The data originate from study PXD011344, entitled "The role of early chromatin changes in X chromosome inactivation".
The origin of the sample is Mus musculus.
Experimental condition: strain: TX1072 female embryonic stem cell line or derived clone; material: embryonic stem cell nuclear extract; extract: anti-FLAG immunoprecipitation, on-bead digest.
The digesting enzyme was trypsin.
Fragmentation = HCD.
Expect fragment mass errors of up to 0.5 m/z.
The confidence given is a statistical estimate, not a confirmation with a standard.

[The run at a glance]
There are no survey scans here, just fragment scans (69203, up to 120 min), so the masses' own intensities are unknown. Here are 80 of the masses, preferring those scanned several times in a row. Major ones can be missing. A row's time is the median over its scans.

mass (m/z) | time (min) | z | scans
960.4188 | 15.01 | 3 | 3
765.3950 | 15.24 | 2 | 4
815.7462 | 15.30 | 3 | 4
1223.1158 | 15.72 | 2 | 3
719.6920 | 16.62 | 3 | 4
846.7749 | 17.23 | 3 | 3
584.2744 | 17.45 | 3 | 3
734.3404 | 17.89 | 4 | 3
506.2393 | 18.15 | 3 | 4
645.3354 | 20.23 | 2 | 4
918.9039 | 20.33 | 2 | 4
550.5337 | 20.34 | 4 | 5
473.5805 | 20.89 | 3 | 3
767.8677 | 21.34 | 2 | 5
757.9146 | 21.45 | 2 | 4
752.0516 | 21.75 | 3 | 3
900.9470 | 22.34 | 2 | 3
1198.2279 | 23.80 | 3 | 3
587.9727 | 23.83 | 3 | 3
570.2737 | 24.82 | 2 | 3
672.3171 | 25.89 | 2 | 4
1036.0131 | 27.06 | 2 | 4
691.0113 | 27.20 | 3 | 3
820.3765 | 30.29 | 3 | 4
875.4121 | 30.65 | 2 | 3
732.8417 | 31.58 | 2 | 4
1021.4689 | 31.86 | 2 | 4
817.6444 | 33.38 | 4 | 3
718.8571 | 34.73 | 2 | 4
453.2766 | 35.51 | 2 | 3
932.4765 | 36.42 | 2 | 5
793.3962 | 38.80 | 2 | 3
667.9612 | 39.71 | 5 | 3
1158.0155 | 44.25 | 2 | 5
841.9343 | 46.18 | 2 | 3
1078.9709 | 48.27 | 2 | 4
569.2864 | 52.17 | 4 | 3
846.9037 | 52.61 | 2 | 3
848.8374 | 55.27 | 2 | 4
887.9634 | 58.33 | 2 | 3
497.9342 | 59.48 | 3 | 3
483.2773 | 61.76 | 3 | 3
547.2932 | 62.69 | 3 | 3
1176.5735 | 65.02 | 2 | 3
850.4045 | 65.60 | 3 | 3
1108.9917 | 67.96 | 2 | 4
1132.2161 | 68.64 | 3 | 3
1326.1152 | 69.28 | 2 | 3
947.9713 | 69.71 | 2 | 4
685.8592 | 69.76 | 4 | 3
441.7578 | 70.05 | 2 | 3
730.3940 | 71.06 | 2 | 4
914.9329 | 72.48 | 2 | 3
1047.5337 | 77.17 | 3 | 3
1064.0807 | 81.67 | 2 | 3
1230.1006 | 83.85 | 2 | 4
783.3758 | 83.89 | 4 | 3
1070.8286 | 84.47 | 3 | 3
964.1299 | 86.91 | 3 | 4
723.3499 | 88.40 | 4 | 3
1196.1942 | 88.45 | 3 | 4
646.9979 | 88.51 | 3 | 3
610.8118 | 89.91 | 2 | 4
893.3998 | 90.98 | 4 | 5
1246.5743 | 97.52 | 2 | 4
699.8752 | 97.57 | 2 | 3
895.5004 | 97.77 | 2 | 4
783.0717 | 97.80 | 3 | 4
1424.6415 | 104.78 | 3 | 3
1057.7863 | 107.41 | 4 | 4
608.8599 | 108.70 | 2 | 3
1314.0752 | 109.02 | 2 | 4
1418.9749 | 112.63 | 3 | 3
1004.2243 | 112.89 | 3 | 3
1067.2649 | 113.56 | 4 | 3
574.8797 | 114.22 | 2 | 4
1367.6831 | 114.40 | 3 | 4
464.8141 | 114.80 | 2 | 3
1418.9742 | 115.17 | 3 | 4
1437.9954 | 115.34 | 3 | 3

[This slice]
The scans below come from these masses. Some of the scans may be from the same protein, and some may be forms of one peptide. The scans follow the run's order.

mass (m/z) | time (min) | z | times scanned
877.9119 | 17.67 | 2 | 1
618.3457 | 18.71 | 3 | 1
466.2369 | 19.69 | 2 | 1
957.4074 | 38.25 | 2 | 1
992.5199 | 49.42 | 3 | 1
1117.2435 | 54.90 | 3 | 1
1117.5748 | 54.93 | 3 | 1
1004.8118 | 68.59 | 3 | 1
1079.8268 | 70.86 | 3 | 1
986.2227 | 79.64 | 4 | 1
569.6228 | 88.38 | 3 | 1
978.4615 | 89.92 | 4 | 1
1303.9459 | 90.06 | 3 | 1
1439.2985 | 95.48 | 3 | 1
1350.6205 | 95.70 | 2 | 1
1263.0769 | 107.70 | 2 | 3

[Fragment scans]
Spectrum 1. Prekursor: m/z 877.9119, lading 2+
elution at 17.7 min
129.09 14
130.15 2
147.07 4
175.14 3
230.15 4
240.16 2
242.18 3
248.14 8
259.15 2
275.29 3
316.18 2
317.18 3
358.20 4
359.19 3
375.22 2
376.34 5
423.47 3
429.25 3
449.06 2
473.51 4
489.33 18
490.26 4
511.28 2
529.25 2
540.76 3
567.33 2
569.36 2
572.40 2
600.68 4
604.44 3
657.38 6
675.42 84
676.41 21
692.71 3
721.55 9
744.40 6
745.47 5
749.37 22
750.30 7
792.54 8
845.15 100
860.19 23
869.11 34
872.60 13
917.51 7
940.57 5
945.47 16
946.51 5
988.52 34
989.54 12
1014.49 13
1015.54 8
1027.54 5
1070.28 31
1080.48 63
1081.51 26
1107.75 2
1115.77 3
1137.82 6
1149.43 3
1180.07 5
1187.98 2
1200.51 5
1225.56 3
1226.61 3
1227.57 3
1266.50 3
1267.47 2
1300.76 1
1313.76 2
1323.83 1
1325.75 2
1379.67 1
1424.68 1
Annotated peaks: y1 = 147.07 | y2 = 248.14 | y3 = 376.34 | y4 = 489.33 | y5 = 604.44 | y6 = 675.42 | b5 = 749.37 | b7 = 945.47 | b8 = 1080.48 | b10 = 1266.50 | b11 = 1379.67 | y2-H2O = 230.15 | y3-H2O = 358.20 | y6-H2O = 657.38 | y9-H2O = 988.52 | a7 = 917.51 | a1 or y1-H2O = 129.09 | precursor-H2O(2+) = 869.11 | y4+i = 490.26 | y6+i = 676.41 | b5+i = 750.30 | b7+i = 946.51 | y9-H2O+i = 989.54 | b8+i = 1081.51 | b10+i = 1267.47
ID: RYEYHPVC[Dioxidation]ADLQTK
Confidence: 90%

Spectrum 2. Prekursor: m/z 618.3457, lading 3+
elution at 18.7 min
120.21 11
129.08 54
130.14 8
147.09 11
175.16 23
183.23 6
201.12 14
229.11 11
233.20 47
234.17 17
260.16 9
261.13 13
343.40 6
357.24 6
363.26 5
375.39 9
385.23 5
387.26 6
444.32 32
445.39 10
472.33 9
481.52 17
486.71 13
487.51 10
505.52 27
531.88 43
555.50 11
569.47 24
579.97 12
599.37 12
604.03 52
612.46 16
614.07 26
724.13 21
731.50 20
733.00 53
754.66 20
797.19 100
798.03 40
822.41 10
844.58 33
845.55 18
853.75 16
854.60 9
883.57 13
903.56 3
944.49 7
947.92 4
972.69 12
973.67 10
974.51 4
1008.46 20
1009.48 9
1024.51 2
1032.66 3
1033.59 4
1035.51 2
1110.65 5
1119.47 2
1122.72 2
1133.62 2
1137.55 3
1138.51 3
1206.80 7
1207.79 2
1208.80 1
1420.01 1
Annotated peaks: y1 = 147.09 | y2 = 260.16 | y7 = 844.58 | b3 = 357.24 | b4(2+) = 261.13 | b8(2+) = 505.52 | b9 = 1137.55 | b9(2+) = 569.47 | b12(2+) = 733.00 | b13(2+) = 797.19 | b13(3+) = 531.88 | y1-H2O = 129.08 | y14-H2O(2+) or b14(2+) = 853.75 | precursor-H2O(3+) = 612.46 | y7+i = 845.55 | b9+i = 1138.51
ID: EKVYKEMTQLKSQIK
Confidence: 45%

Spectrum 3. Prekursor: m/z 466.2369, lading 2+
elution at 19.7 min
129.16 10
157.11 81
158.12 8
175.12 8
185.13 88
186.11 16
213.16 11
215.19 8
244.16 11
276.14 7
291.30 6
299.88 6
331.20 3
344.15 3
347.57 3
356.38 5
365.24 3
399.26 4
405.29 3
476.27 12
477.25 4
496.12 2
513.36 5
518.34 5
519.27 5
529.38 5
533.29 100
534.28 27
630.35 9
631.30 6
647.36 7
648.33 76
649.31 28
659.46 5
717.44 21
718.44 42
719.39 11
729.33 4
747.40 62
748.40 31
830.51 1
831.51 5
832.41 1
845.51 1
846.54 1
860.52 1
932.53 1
Annotated peaks: y1 = 175.12 | y2 = 276.14 | y4 = 476.27 | y5 = 533.29 | y6 = 648.33 | y7 = 747.40 | b2 = 185.13 | b4 = 399.26 | y6-H2O = 630.35 | y7-H2O = 729.33 | y7-H2O(2+) = 365.24 | a2 or y1-H2O = 157.11 | y4+i = 477.25 | y5+i = 534.28 | y6+i = 649.31 | y7+i = 748.40
ID: ALVDGPCTR
Confidence: 99%

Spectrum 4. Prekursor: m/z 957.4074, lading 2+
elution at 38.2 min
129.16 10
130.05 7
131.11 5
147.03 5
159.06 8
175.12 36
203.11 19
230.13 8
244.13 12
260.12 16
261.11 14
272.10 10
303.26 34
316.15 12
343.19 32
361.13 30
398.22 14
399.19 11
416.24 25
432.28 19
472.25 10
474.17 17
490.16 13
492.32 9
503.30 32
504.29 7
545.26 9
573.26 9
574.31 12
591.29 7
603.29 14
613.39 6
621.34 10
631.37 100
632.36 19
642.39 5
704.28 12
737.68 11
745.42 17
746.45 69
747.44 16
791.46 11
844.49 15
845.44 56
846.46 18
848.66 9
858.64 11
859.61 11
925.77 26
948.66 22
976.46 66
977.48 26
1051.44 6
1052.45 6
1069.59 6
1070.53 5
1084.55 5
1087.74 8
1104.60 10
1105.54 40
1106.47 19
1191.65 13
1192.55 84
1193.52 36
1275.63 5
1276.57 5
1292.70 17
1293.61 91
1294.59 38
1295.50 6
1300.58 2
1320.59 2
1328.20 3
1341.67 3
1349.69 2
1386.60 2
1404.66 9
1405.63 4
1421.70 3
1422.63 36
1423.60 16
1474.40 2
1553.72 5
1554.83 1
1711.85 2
Annotated peaks: y1 = 175.12 | y13 = 1553.72 | b2 = 260.12 | b3 = 361.13 | b4 = 490.16 | b5 = 591.29 | y5-NH3 = 621.34 | y9-H2O(2+) = 545.26 | b3-H2O = 343.19 | b4-H2O = 472.25 | b5-H2O = 573.26 | b5-NH3 = 574.31 | a12 = 1404.66 | a15 = 1711.85 | precursor-H2O(2+) = 948.66 | y13+i = 1554.83
ID: MKTETESHSNMRCTCR
Confidence: 90%
Other possibilities: MAGTMETSEMVNGAAEQR selected as M+1 (prob. 5%)
The evidence is split between these peptides.

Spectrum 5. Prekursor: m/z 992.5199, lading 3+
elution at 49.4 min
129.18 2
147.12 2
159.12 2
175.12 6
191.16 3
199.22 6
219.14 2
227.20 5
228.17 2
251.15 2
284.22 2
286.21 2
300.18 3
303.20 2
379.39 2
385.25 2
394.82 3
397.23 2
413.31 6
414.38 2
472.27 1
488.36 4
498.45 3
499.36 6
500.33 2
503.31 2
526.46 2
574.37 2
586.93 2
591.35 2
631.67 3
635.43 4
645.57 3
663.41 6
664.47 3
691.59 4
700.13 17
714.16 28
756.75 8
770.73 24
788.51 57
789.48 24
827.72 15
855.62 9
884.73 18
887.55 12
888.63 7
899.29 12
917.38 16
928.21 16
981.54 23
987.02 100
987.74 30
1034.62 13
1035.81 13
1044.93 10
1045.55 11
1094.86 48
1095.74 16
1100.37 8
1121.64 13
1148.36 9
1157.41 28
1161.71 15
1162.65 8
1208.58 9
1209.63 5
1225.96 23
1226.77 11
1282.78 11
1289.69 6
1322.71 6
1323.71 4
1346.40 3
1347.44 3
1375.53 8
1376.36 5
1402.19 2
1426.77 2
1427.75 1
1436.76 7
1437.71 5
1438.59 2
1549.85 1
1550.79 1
Annotated peaks: y1 = 175.12 | y2 = 303.20 | y4 = 503.31 | y7 = 788.51 | y7(2+) = 394.82 | y8 = 887.55 | y9 = 1034.62 | y10 = 1121.64 | y11 = 1208.58 | y12 = 1322.71 | y13 = 1436.76 | y14 = 1549.85 | y19(2+) = 1100.37 | y20(2+) = 1157.41 | y21(2+) = 1225.96 | y24(2+) = 1375.53 | y24(3+) = 917.38 | b2 = 227.20 | b3 = 284.22 | b4 = 413.31 | b5 = 526.46 | b6 = 663.41 | b10 = 1161.71 | b11 = 1289.69 | b12 = 1426.77 | b12(2+) = 714.16 | b13(2+) = 770.73 | b14(2+) = 827.72 | b15(2+) = 884.73 | b16(2+) = 928.21 | b18(2+) = 1044.93 | b19(2+) = 1094.86 | y2-NH3 = 286.21 | y20-H2O(2+) = 1148.36 | a2 = 199.22 | a4 = 385.25 | a5 = 498.45 | a6 = 635.43 | b4+i = 414.38 | b6+i = 664.47 | y7+i = 789.48 | y8+i = 888.63 | b10+i = 1162.65 | y11+i = 1209.63 | y12+i = 1323.71 | b12+i = 1427.75 | y13+i = 1437.71
ID: LLGELHNLRDQHLNNSSFVPSTSLQR
Confidence: 99%

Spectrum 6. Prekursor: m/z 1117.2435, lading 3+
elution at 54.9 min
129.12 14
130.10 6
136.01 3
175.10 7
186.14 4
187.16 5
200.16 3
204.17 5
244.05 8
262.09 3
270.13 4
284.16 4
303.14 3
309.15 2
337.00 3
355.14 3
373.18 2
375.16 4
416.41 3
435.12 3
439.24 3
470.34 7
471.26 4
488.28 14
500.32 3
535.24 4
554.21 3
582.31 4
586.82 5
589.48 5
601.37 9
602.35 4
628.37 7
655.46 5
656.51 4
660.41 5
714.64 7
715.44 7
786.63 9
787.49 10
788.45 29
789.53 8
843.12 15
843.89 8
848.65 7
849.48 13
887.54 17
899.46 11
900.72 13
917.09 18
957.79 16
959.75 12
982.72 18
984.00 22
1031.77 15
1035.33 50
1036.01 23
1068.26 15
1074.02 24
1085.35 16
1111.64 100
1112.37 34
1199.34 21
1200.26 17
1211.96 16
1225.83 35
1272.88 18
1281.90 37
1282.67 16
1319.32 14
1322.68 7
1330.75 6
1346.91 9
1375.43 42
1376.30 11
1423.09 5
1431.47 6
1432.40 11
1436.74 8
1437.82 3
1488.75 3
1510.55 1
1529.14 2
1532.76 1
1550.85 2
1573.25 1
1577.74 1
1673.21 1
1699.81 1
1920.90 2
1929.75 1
Against scan 5, the neutral mass is about 374.17 Da heavier. The peaks in common include that scan's y1, y2, y7, y8, y12, y13, y21(2+) and y24(2+). Moved by the same mass, divided by the ion's charge: scan 5's b2 to 601.37 (b5 here), b4 to 787.49 (b7 here), b13(2+) to 957.79 (b16(2+) here), b19(2+) to 1281.90 (b22(2+) here).
Annotated peaks: y1 = 175.10 | y2 = 303.14 | y3 = 416.41 | y7 = 788.45 | y8 = 887.54 | y12 = 1322.68 | y13 = 1436.74 | y21(2+) = 1225.83 | y23(2+) = 1346.91 | y24(2+) = 1375.43 | y27(3+) = 1035.33 | y28(3+) = 1074.02 | b3 = 375.16 | b4 = 488.28 | b5 = 601.37 | b7 = 787.49 | b16(2+) = 957.79 | b22(2+) = 1281.90 | b4-H2O = 470.34 | b22-H2O(2+) = 1272.88 | b8 or b15(2+) = 900.72 | precursor-H2O(3+) = 1111.64 | b5+i = 602.35 | y7+i = 789.53 | y13+i = 1437.82
ID: MDKLLGELHNLRDQHLNNSSFVPSTSLQR
Confidence: 99%

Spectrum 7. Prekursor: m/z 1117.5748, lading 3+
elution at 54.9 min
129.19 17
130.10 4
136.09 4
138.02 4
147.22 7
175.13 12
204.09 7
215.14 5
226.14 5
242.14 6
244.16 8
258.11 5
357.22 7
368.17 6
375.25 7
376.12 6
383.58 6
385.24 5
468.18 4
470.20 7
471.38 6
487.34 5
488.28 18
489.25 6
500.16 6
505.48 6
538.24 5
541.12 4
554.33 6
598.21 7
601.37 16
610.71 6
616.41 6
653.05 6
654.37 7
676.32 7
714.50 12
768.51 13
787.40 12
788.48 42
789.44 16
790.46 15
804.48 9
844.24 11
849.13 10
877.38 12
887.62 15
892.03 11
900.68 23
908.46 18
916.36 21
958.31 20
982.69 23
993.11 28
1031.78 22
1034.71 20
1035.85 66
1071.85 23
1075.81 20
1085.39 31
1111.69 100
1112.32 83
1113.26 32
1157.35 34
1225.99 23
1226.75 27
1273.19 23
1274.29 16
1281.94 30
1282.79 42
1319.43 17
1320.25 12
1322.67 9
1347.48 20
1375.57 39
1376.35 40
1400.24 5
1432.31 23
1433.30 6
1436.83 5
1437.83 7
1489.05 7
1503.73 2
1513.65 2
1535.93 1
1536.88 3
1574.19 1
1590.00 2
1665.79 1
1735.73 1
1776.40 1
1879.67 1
Relative to scan 6, the neutral mass is about 0.99 Da heavier. Recurring here: that scan's b22(2+), y1, y7, y8, y12, y13, y21(2+) and y24(2+).
Annotated peaks: y1 = 175.13 | y7 = 788.48 | y8 = 887.62 | y9 = 1034.71 | y12 = 1322.67 | y13 = 1436.83 | y15(2+) = 844.24 | y16(2+) = 908.46 | y20(2+) = 1157.35 | y21(2+) = 1225.99 | y23(2+) = 1347.48 | y24(2+) = 1375.57 | y25(2+) = 1432.31 | y26(2+) = 1489.05 | y26(3+) = 993.11 | y27(3+) = 1035.85 | b3 = 375.25 | b4 = 488.28 | b5 = 601.37 | b7 = 787.40 | b8 = 900.68 | b13 = 1535.93 | b13(2+) = 768.51 | b16(2+) = 958.31 | b22(2+) = 1281.94 | b3-H2O = 357.22 | b4-H2O = 470.20 | b22-H2O(2+) = 1273.19 | precursor-H2O(3+) = 1111.69 | b4+i = 489.25 | y7+i = 789.44
ID: MDKLLGELHNLRDQ[Deamidated]HLNNSSFVPSTSLQR
Confidence: 50%
Other possibilities: MDKLLGELHNLRDQHLN[Deamidated]NSSFVPSTSLQR (prob. 20%); MDKLLGELHN[Deamidated]LRDQHLNNSSFVPSTSLQR (prob. 10%)
The fragments leave the site open.

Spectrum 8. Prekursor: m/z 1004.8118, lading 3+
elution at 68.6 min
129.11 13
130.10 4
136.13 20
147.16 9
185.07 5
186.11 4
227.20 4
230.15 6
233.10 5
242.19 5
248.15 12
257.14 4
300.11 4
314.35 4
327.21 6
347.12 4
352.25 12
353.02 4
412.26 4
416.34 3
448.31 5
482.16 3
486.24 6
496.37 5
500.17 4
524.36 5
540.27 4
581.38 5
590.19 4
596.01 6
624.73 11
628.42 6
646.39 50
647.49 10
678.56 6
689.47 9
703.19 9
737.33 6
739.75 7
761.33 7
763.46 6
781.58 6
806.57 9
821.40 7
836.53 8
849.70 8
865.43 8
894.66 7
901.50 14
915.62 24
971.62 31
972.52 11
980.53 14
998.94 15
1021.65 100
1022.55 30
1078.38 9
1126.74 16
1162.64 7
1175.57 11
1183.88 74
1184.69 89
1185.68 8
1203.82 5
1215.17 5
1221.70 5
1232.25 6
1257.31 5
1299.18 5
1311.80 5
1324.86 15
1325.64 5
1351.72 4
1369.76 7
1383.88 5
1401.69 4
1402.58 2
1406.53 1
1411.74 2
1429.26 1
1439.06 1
Annotated peaks: y1 = 147.16 | y2 = 248.15 | y3 = 347.12 | y4 = 448.31 | y6 = 646.39 | y7 = 761.33 | y9 = 971.62 | y13 = 1401.69 | b5(2+) = 352.25 | b9(2+) = 581.38 | b11(2+) = 689.47 | b13(2+) = 806.57 | b15(2+) = 915.62 | b17(2+) = 1021.65 | b19(2+) = 1126.74 | y2-H2O = 230.15 | y6-H2O = 628.42 | b23-H2O(2+) = 1324.86 | a1 or y1-H2O = 129.11 | b20(2+) or y11 = 1183.88 | precursor-H2O(3+) = 998.94 | y6+i = 647.49 | y9+i = 972.52 | y13+i = 1402.58
ID: RRQFDEESLESFSSMPDPIDPTTVTK
Confidence: 99%

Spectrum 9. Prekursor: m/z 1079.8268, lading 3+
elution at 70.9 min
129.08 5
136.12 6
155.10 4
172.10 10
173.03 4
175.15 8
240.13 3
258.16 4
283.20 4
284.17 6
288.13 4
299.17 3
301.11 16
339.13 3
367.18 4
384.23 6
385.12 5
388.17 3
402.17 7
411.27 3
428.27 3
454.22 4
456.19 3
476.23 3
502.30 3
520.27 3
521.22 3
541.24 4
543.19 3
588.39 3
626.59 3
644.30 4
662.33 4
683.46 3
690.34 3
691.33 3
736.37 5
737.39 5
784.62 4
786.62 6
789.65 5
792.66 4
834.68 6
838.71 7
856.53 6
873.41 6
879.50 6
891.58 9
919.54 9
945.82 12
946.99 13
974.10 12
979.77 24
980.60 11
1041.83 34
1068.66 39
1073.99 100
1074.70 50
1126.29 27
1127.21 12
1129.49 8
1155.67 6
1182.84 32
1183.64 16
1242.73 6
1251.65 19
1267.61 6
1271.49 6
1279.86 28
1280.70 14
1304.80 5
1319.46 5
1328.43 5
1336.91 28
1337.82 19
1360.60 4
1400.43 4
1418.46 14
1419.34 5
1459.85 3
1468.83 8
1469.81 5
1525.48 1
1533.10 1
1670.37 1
Annotated peaks: y1 = 175.15 | y19(2+) = 1126.29 | y20(2+) = 1182.84 | y21(2+) = 1251.65 | y23(2+) = 1336.91 | y24(2+) = 1418.46 | y25(3+) = 979.77 | y27(3+) = 1041.83 | b2 = 172.10 | b3 = 301.11 | b4 = 402.17 | b7 = 736.37 | b8 = 873.41 | b16(2+) = 919.54 | b2-NH3 = 155.10 | b3-NH3 = 284.17 | b4-H2O = 384.23 | b6-NH3 = 662.33 | precursor-H2O(3+) = 1073.99 | immonium Y = 136.12
ID: NGETYNGHLVSCDNWM[Oxidation]NIN[Ammonia-loss]LREVICTSR
Confidence: 15%
Other possibilities: NGETYNGHLVSCDNWM[Oxidation]N[Ammonia-loss]INLREVICTSR (prob. 10%); NGETYNGHLVSCDN[Ammonia-loss]WM[Oxidation]NINLREVICTSR (prob. 5%)
The fragments leave the site open.

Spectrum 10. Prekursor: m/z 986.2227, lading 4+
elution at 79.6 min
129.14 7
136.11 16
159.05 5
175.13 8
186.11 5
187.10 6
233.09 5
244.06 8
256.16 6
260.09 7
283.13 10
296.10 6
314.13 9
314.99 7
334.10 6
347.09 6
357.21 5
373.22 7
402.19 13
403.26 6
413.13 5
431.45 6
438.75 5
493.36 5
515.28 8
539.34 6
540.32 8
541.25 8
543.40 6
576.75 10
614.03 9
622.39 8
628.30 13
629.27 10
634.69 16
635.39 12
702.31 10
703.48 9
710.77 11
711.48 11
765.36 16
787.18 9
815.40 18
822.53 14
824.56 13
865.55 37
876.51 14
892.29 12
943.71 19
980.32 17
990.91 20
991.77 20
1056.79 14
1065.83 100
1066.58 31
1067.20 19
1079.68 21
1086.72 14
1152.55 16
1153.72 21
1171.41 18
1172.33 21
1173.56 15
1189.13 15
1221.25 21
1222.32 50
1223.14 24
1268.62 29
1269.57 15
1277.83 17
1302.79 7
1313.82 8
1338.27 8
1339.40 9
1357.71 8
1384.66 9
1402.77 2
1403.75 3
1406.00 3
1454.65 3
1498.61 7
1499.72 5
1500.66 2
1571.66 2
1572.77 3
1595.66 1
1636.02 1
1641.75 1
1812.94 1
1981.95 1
Annotated peaks: y8 = 765.36 | y9 = 822.53 | y10(2+) = 493.36 | y11 = 1086.72 | y14 = 1357.71 | y16 = 1571.66 | y20(2+) = 943.71 | y22(2+) = 1065.83 | y22(3+) = 710.77 | y25(2+) = 1222.32 | y25(3+) = 815.40 | b2 = 256.16 | b7 = 876.51 | b7(2+) = 438.75 | b9 = 1152.55 | b9(2+) = 576.75 | b10(2+) = 628.30 | b11 = 1384.66 | b12 = 1498.61 | b13 = 1595.66 | b6-H2O = 711.48 | b18(2+) or y22-H2O(2+) = 1056.79 | immonium Y = 136.11 | b12+i = 1499.72
ID: VRPVYNFFECENPSEPFGASVTIDGVTYGSGTASSKK selected as M+1
Confidence: 85%

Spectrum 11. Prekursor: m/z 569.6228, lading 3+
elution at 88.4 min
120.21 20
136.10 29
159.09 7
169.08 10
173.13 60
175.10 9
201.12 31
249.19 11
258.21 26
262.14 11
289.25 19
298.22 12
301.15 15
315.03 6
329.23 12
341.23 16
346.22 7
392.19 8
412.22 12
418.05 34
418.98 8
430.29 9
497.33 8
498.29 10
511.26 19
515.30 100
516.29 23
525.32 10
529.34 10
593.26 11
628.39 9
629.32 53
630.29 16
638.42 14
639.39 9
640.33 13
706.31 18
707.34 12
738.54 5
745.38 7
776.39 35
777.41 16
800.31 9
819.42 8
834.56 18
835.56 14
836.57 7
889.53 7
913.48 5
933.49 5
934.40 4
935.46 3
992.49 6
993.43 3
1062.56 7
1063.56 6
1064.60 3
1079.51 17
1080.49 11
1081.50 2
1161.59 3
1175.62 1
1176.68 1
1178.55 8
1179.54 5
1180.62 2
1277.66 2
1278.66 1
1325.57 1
Annotated peaks: y1 = 175.10 | y2 = 289.25 | y3 = 418.05 | y4 = 515.30 | y4(2+) = 258.21 | y5 = 629.32 | y6 = 776.39 | y7 = 889.53 | y8 = 992.49 | y9 = 1079.51 | y10 = 1178.55 | y11 = 1277.66 | b2 = 201.12 | b3 = 329.23 | b4 = 430.29 | b5 = 529.34 | b6 = 628.39 | y4-NH3 = 498.29 | y9-NH3 = 1062.56 | y10-NH3 = 1161.59 | b4-H2O = 412.22 | b5-H2O = 511.26 | b9-H2O = 913.48 | b11-NH3 = 1175.62 | a2 = 173.13 | a3 = 301.15 | immonium F = 120.21 | y3+i = 418.98 | y4+i = 516.29 | y5+i = 630.29 | y6+i = 777.41 | y8+i = 993.43 | y9-NH3+i = 1063.56 | y9+i = 1080.49 | y10+i = 1179.54 | y11+i = 1278.66
ID: SIQTVVSCLFNPENR
Confidence: 99%

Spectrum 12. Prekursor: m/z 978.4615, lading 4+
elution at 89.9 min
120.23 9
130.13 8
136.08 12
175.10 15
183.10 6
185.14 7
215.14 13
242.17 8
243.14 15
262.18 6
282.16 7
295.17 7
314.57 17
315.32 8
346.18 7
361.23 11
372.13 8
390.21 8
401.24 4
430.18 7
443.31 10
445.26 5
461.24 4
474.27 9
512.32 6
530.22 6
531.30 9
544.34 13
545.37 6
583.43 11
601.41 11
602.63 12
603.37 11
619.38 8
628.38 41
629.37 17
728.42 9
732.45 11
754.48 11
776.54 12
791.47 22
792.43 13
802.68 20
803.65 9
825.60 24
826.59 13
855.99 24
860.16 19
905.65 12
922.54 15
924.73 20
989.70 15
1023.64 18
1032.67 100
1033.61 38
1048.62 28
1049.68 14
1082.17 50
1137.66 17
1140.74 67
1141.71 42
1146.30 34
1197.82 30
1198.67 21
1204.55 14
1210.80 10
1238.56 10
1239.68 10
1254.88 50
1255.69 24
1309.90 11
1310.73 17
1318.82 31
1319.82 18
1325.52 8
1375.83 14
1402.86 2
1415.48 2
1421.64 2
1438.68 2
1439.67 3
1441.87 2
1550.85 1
Annotated peaks: y1 = 175.10 | y2 = 262.18 | y3 = 361.23 | y4 = 474.27 | y7 = 776.54 | y8 = 905.65 | y11 = 1204.55 | y15(2+) = 802.68 | y16(2+) = 860.16 | y19(2+) = 1032.67 | y20(2+) = 1082.17 | y21(2+) = 1146.30 | y22(2+) = 1197.82 | y23(2+) = 1254.88 | y24(2+) = 1318.82 | b2 = 243.14 | b3 = 390.21 | b4 = 461.24 | b6 = 619.38 | b7 = 732.45 | b10 = 1048.62 | b13 = 1402.86 | b3-H2O = 372.13 | b4-H2O = 443.31 | b5-H2O = 530.22 | b6-H2O = 601.41 | a2 = 215.14 | a8 = 791.47 | immonium F = 120.23 | b10+i = 1049.68
ID: ELFASALSNDLLQNCQVSEEDGRGEPAMESSQIVSR selected as M+1
Confidence: 60%
Other possibilities: ELFASALSNDLLQNCQ[Deamidated]VSEEDGRGEPAMESSQIVSR (prob. 10%); ELFASALSNDLLQN[Deamidated]CQVSEEDGRGEPAMESSQIVSR (prob. 10%)

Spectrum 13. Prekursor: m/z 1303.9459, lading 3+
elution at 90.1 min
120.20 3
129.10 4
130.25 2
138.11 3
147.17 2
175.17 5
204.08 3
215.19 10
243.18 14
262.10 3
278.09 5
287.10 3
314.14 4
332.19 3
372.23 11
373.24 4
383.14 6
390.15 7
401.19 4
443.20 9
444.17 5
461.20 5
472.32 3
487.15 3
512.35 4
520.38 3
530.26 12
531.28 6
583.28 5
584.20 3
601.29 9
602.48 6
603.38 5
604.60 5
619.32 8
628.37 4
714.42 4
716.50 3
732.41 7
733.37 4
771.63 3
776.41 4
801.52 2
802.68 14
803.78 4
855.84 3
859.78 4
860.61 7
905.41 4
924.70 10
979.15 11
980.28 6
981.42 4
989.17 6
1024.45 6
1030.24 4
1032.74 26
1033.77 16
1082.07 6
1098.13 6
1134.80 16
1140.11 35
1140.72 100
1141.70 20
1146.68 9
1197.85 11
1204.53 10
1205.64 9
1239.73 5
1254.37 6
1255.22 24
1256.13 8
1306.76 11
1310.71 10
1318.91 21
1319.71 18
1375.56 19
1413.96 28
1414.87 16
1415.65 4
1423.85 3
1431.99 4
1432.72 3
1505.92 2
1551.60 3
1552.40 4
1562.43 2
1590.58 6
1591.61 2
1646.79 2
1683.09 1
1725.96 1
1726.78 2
Annotated peaks: y1 = 175.17 | y2 = 262.10 | y7 = 776.41 | y8 = 905.41 | y11 = 1204.53 | y15(2+) = 802.68 | y17(2+) = 924.70 | y18(2+) = 989.17 | y19(2+) = 1032.74 | y20(2+) = 1082.07 | y22(2+) = 1197.85 | y24(2+) = 1318.91 | y25(2+) = 1375.56 | b2 = 243.18 | b3 = 390.15 | b4 = 461.20 | b6 = 619.32 | b7 = 732.41 | b3-H2O = 372.23 | b4-H2O = 443.20 | b5-H2O = 530.26 | b6-H2O = 601.29 | b7-H2O = 714.42 | a2 = 215.19 | immonium F = 120.20 | b7+i = 733.37 | y11+i = 1205.64
ID: ELFASALSNDLLQNCQVSEEDGRGEPAMESSQIVSR
Confidence: 99%

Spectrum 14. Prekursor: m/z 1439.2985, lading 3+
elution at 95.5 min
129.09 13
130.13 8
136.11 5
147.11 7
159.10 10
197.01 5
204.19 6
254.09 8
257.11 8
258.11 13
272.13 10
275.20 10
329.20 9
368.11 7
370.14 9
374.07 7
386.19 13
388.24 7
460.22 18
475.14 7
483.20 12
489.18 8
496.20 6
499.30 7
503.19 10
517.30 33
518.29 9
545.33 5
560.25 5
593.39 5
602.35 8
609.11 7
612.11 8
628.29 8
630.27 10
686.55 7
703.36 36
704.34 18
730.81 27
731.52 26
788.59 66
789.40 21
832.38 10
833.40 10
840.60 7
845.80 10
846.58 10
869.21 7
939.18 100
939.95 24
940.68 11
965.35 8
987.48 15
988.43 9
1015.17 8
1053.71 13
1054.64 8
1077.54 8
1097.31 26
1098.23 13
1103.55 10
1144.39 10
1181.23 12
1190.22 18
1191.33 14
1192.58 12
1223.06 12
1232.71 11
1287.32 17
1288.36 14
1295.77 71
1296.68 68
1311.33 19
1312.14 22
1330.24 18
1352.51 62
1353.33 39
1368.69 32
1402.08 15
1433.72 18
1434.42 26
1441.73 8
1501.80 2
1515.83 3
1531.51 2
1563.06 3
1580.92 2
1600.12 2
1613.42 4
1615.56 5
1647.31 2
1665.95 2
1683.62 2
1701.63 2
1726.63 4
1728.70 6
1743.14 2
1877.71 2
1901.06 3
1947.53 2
Annotated peaks: y1 = 147.11 | y2 = 275.20 | y4 = 460.22 | y5 = 517.30 | y6 = 703.36 | y7 = 832.38 | y9 = 1077.54 | y12(2+) = 730.81 | y13(2+) = 788.59 | y14(2+) = 845.80 | y16(2+) = 939.18 | y20(2+) = 1190.22 | y22(2+) = 1295.77 | y33(3+) = 1311.33 | y34(3+) = 1330.24 | b3 = 272.13 | b4 = 329.20 | b5 = 386.19 | b6 = 483.20 | b7 = 630.27 | b10 = 987.48 | b12(2+) = 628.29 | b16 = 1726.63 | b28(2+) = 1563.06 | b31(2+) = 1743.14 | y1-H2O = 129.09 | y2-H2O = 257.11 | y2-NH3 = 258.11 | y5-H2O = 499.30 | b2-H2O = 197.01 | b3-H2O = 254.09 | b5-H2O = 368.11 | a7 = 602.35 | y18(2+) or b19-H2O(2+) = 1053.71 | y19(2+) or b20-H2O(2+) = 1097.31 | y23(2+) or b13-H2O = 1352.51 | precursor-H2O(3+) = 1433.72 | immonium W = 159.10 | y5+i = 518.29 | y6+i = 704.34 | b10+i = 988.43
ID: [Acetyl]-ATGGGPFEEVMHDQDLPNWSNDSVDDRLNNMEWGGQQK
Confidence: 99%

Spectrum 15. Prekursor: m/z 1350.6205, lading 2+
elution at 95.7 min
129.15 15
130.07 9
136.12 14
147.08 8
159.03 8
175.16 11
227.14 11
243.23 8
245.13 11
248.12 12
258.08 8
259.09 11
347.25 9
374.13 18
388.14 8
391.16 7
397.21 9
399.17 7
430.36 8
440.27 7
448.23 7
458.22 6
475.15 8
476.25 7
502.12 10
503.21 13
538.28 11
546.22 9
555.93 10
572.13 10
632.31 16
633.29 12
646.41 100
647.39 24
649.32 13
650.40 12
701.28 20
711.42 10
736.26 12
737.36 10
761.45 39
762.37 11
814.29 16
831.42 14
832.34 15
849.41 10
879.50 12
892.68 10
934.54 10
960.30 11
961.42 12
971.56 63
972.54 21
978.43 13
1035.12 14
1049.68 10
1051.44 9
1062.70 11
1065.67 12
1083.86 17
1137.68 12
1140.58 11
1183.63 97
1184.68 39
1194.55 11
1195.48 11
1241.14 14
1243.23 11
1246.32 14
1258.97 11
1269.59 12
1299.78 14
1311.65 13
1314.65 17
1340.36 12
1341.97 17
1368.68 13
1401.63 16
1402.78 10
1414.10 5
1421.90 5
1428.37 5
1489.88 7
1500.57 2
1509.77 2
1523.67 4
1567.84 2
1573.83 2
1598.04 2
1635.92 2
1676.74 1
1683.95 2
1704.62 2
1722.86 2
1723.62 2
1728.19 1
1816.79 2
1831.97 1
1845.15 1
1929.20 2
Relative to scan 8, the neutral mass is about 312.19 Da lighter. Recurring here: that scan's y1, y3, y4, y6, y7, y9 and y13.
Annotated peaks: y1 = 147.08 | y3 = 347.25 | y4 = 448.23 | y6 = 646.41 | y7 = 761.45 | y9 = 971.56 | y11 = 1183.63 | y12 = 1314.65 | y13 = 1401.63 | y13(2+) = 701.28 | y15 = 1635.92 | y16 = 1722.86 | b3 = 391.16 | b5 = 649.32 | b6 = 736.26 | b7 = 849.41 | b8 = 978.43 | y1-H2O = 129.15 | y4-H2O = 430.36 | b2-H2O = 258.08 | b2-NH3 = 259.09 | b3-NH3 = 374.13 | b4-H2O = 502.12 | b4-NH3 = 503.21 | b5-NH3 = 632.31 | b7-H2O = 831.42 | b7-NH3 = 832.34 | b8-NH3 = 961.42 | b10-H2O = 1194.55 | b10-NH3 = 1195.48 | b13-NH3 = 1500.57 | a2 or y2 = 248.12 | y6+i = 647.39 | y7+i = 762.37 | y9+i = 972.54 | y11+i = 1184.68 | y13+i = 1402.78
ID: QFDEESLESFSSMPDPIDPTTVTK
Confidence: 99%

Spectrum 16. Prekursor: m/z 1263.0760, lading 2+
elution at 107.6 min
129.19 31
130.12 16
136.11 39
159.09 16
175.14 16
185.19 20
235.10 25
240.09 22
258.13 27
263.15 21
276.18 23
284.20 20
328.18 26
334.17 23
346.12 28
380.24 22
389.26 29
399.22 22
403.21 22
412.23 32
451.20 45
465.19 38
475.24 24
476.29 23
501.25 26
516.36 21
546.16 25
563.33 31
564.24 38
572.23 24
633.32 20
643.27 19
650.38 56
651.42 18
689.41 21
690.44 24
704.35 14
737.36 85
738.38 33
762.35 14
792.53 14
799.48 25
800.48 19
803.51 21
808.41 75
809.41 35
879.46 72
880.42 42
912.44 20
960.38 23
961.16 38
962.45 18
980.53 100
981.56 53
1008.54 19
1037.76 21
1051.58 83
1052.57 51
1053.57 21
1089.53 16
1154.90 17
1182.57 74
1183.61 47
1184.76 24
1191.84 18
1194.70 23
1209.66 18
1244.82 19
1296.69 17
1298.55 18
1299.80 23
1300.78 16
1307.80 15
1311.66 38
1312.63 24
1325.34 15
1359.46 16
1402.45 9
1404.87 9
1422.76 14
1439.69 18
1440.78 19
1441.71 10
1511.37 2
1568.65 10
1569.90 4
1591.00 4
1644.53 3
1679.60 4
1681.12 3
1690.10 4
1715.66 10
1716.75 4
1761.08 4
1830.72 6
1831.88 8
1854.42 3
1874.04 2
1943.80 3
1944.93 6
Annotated peaks: no ion series assigned
ID: unassigned

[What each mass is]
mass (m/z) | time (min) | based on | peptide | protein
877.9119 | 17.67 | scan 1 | RYEYHPVC[Dioxidation]ADLQTK | Chchd3
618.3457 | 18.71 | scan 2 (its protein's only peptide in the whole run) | EKVYKEMTQLKSQIK (only a guess) | Cd209c, if the peptide is right (rests on one peptide)
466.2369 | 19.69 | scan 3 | ALVDGPCTR | Rpl14
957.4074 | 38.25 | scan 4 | MKTETESHSNMRCTCR | Pcm1
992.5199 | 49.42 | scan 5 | LLGELHNLRDQHLNNSSFVPSTSLQR | Pcm1
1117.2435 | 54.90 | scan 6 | MDKLLGELHNLRDQHLNNSSFVPSTSLQR | Pcm1
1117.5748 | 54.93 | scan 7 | MDKLLGELHNLRDQ[Deamidated]HLNNSSFVPSTSLQR (uncertain) | Pcm1, if the peptide is right
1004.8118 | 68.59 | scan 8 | RRQFDEESLESFSSMPDPIDPTTVTK | Pcm1
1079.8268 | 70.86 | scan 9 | NGETYNGHLVSCDNWM[Oxidation]NIN[Ammonia-loss]LREVICTSR (only a guess) | Lsm4, if the peptide is right
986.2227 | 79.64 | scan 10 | VRPVYNFFECENPSEPFGASVTIDGVTYGSGTASSKK selected as M+1 | Dgcr8
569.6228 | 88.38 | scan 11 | SIQTVVSCLFNPENR | Dazl
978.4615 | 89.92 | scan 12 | ELFASALSNDLLQNCQVSEEDGRGEPAMESSQIVSR selected as M+1 (uncertain) | Pcm1, if the peptide is right
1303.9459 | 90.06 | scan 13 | ELFASALSNDLLQNCQVSEEDGRGEPAMESSQIVSR | Pcm1
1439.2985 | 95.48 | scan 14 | [Acetyl]-ATGGGPFEEVMHDQDLPNWSNDSVDDRLNNMEWGGQQK | Pcm1
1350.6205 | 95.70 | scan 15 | QFDEESLESFSSMPDPIDPTTVTK | Pcm1
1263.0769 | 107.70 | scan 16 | unlabelled | -

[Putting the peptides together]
- Scans 4, 5, 6, 8, 13, 14 and 15: 7 peptides of Pericentriolar material 1 protein (Pcm1, Q9R0L6). These scans cover residues 2-39, 173-208, 410-438, 1247-1272 and 1528-1543 of its 2025 residues. Scans 7 and 12 may belong here too.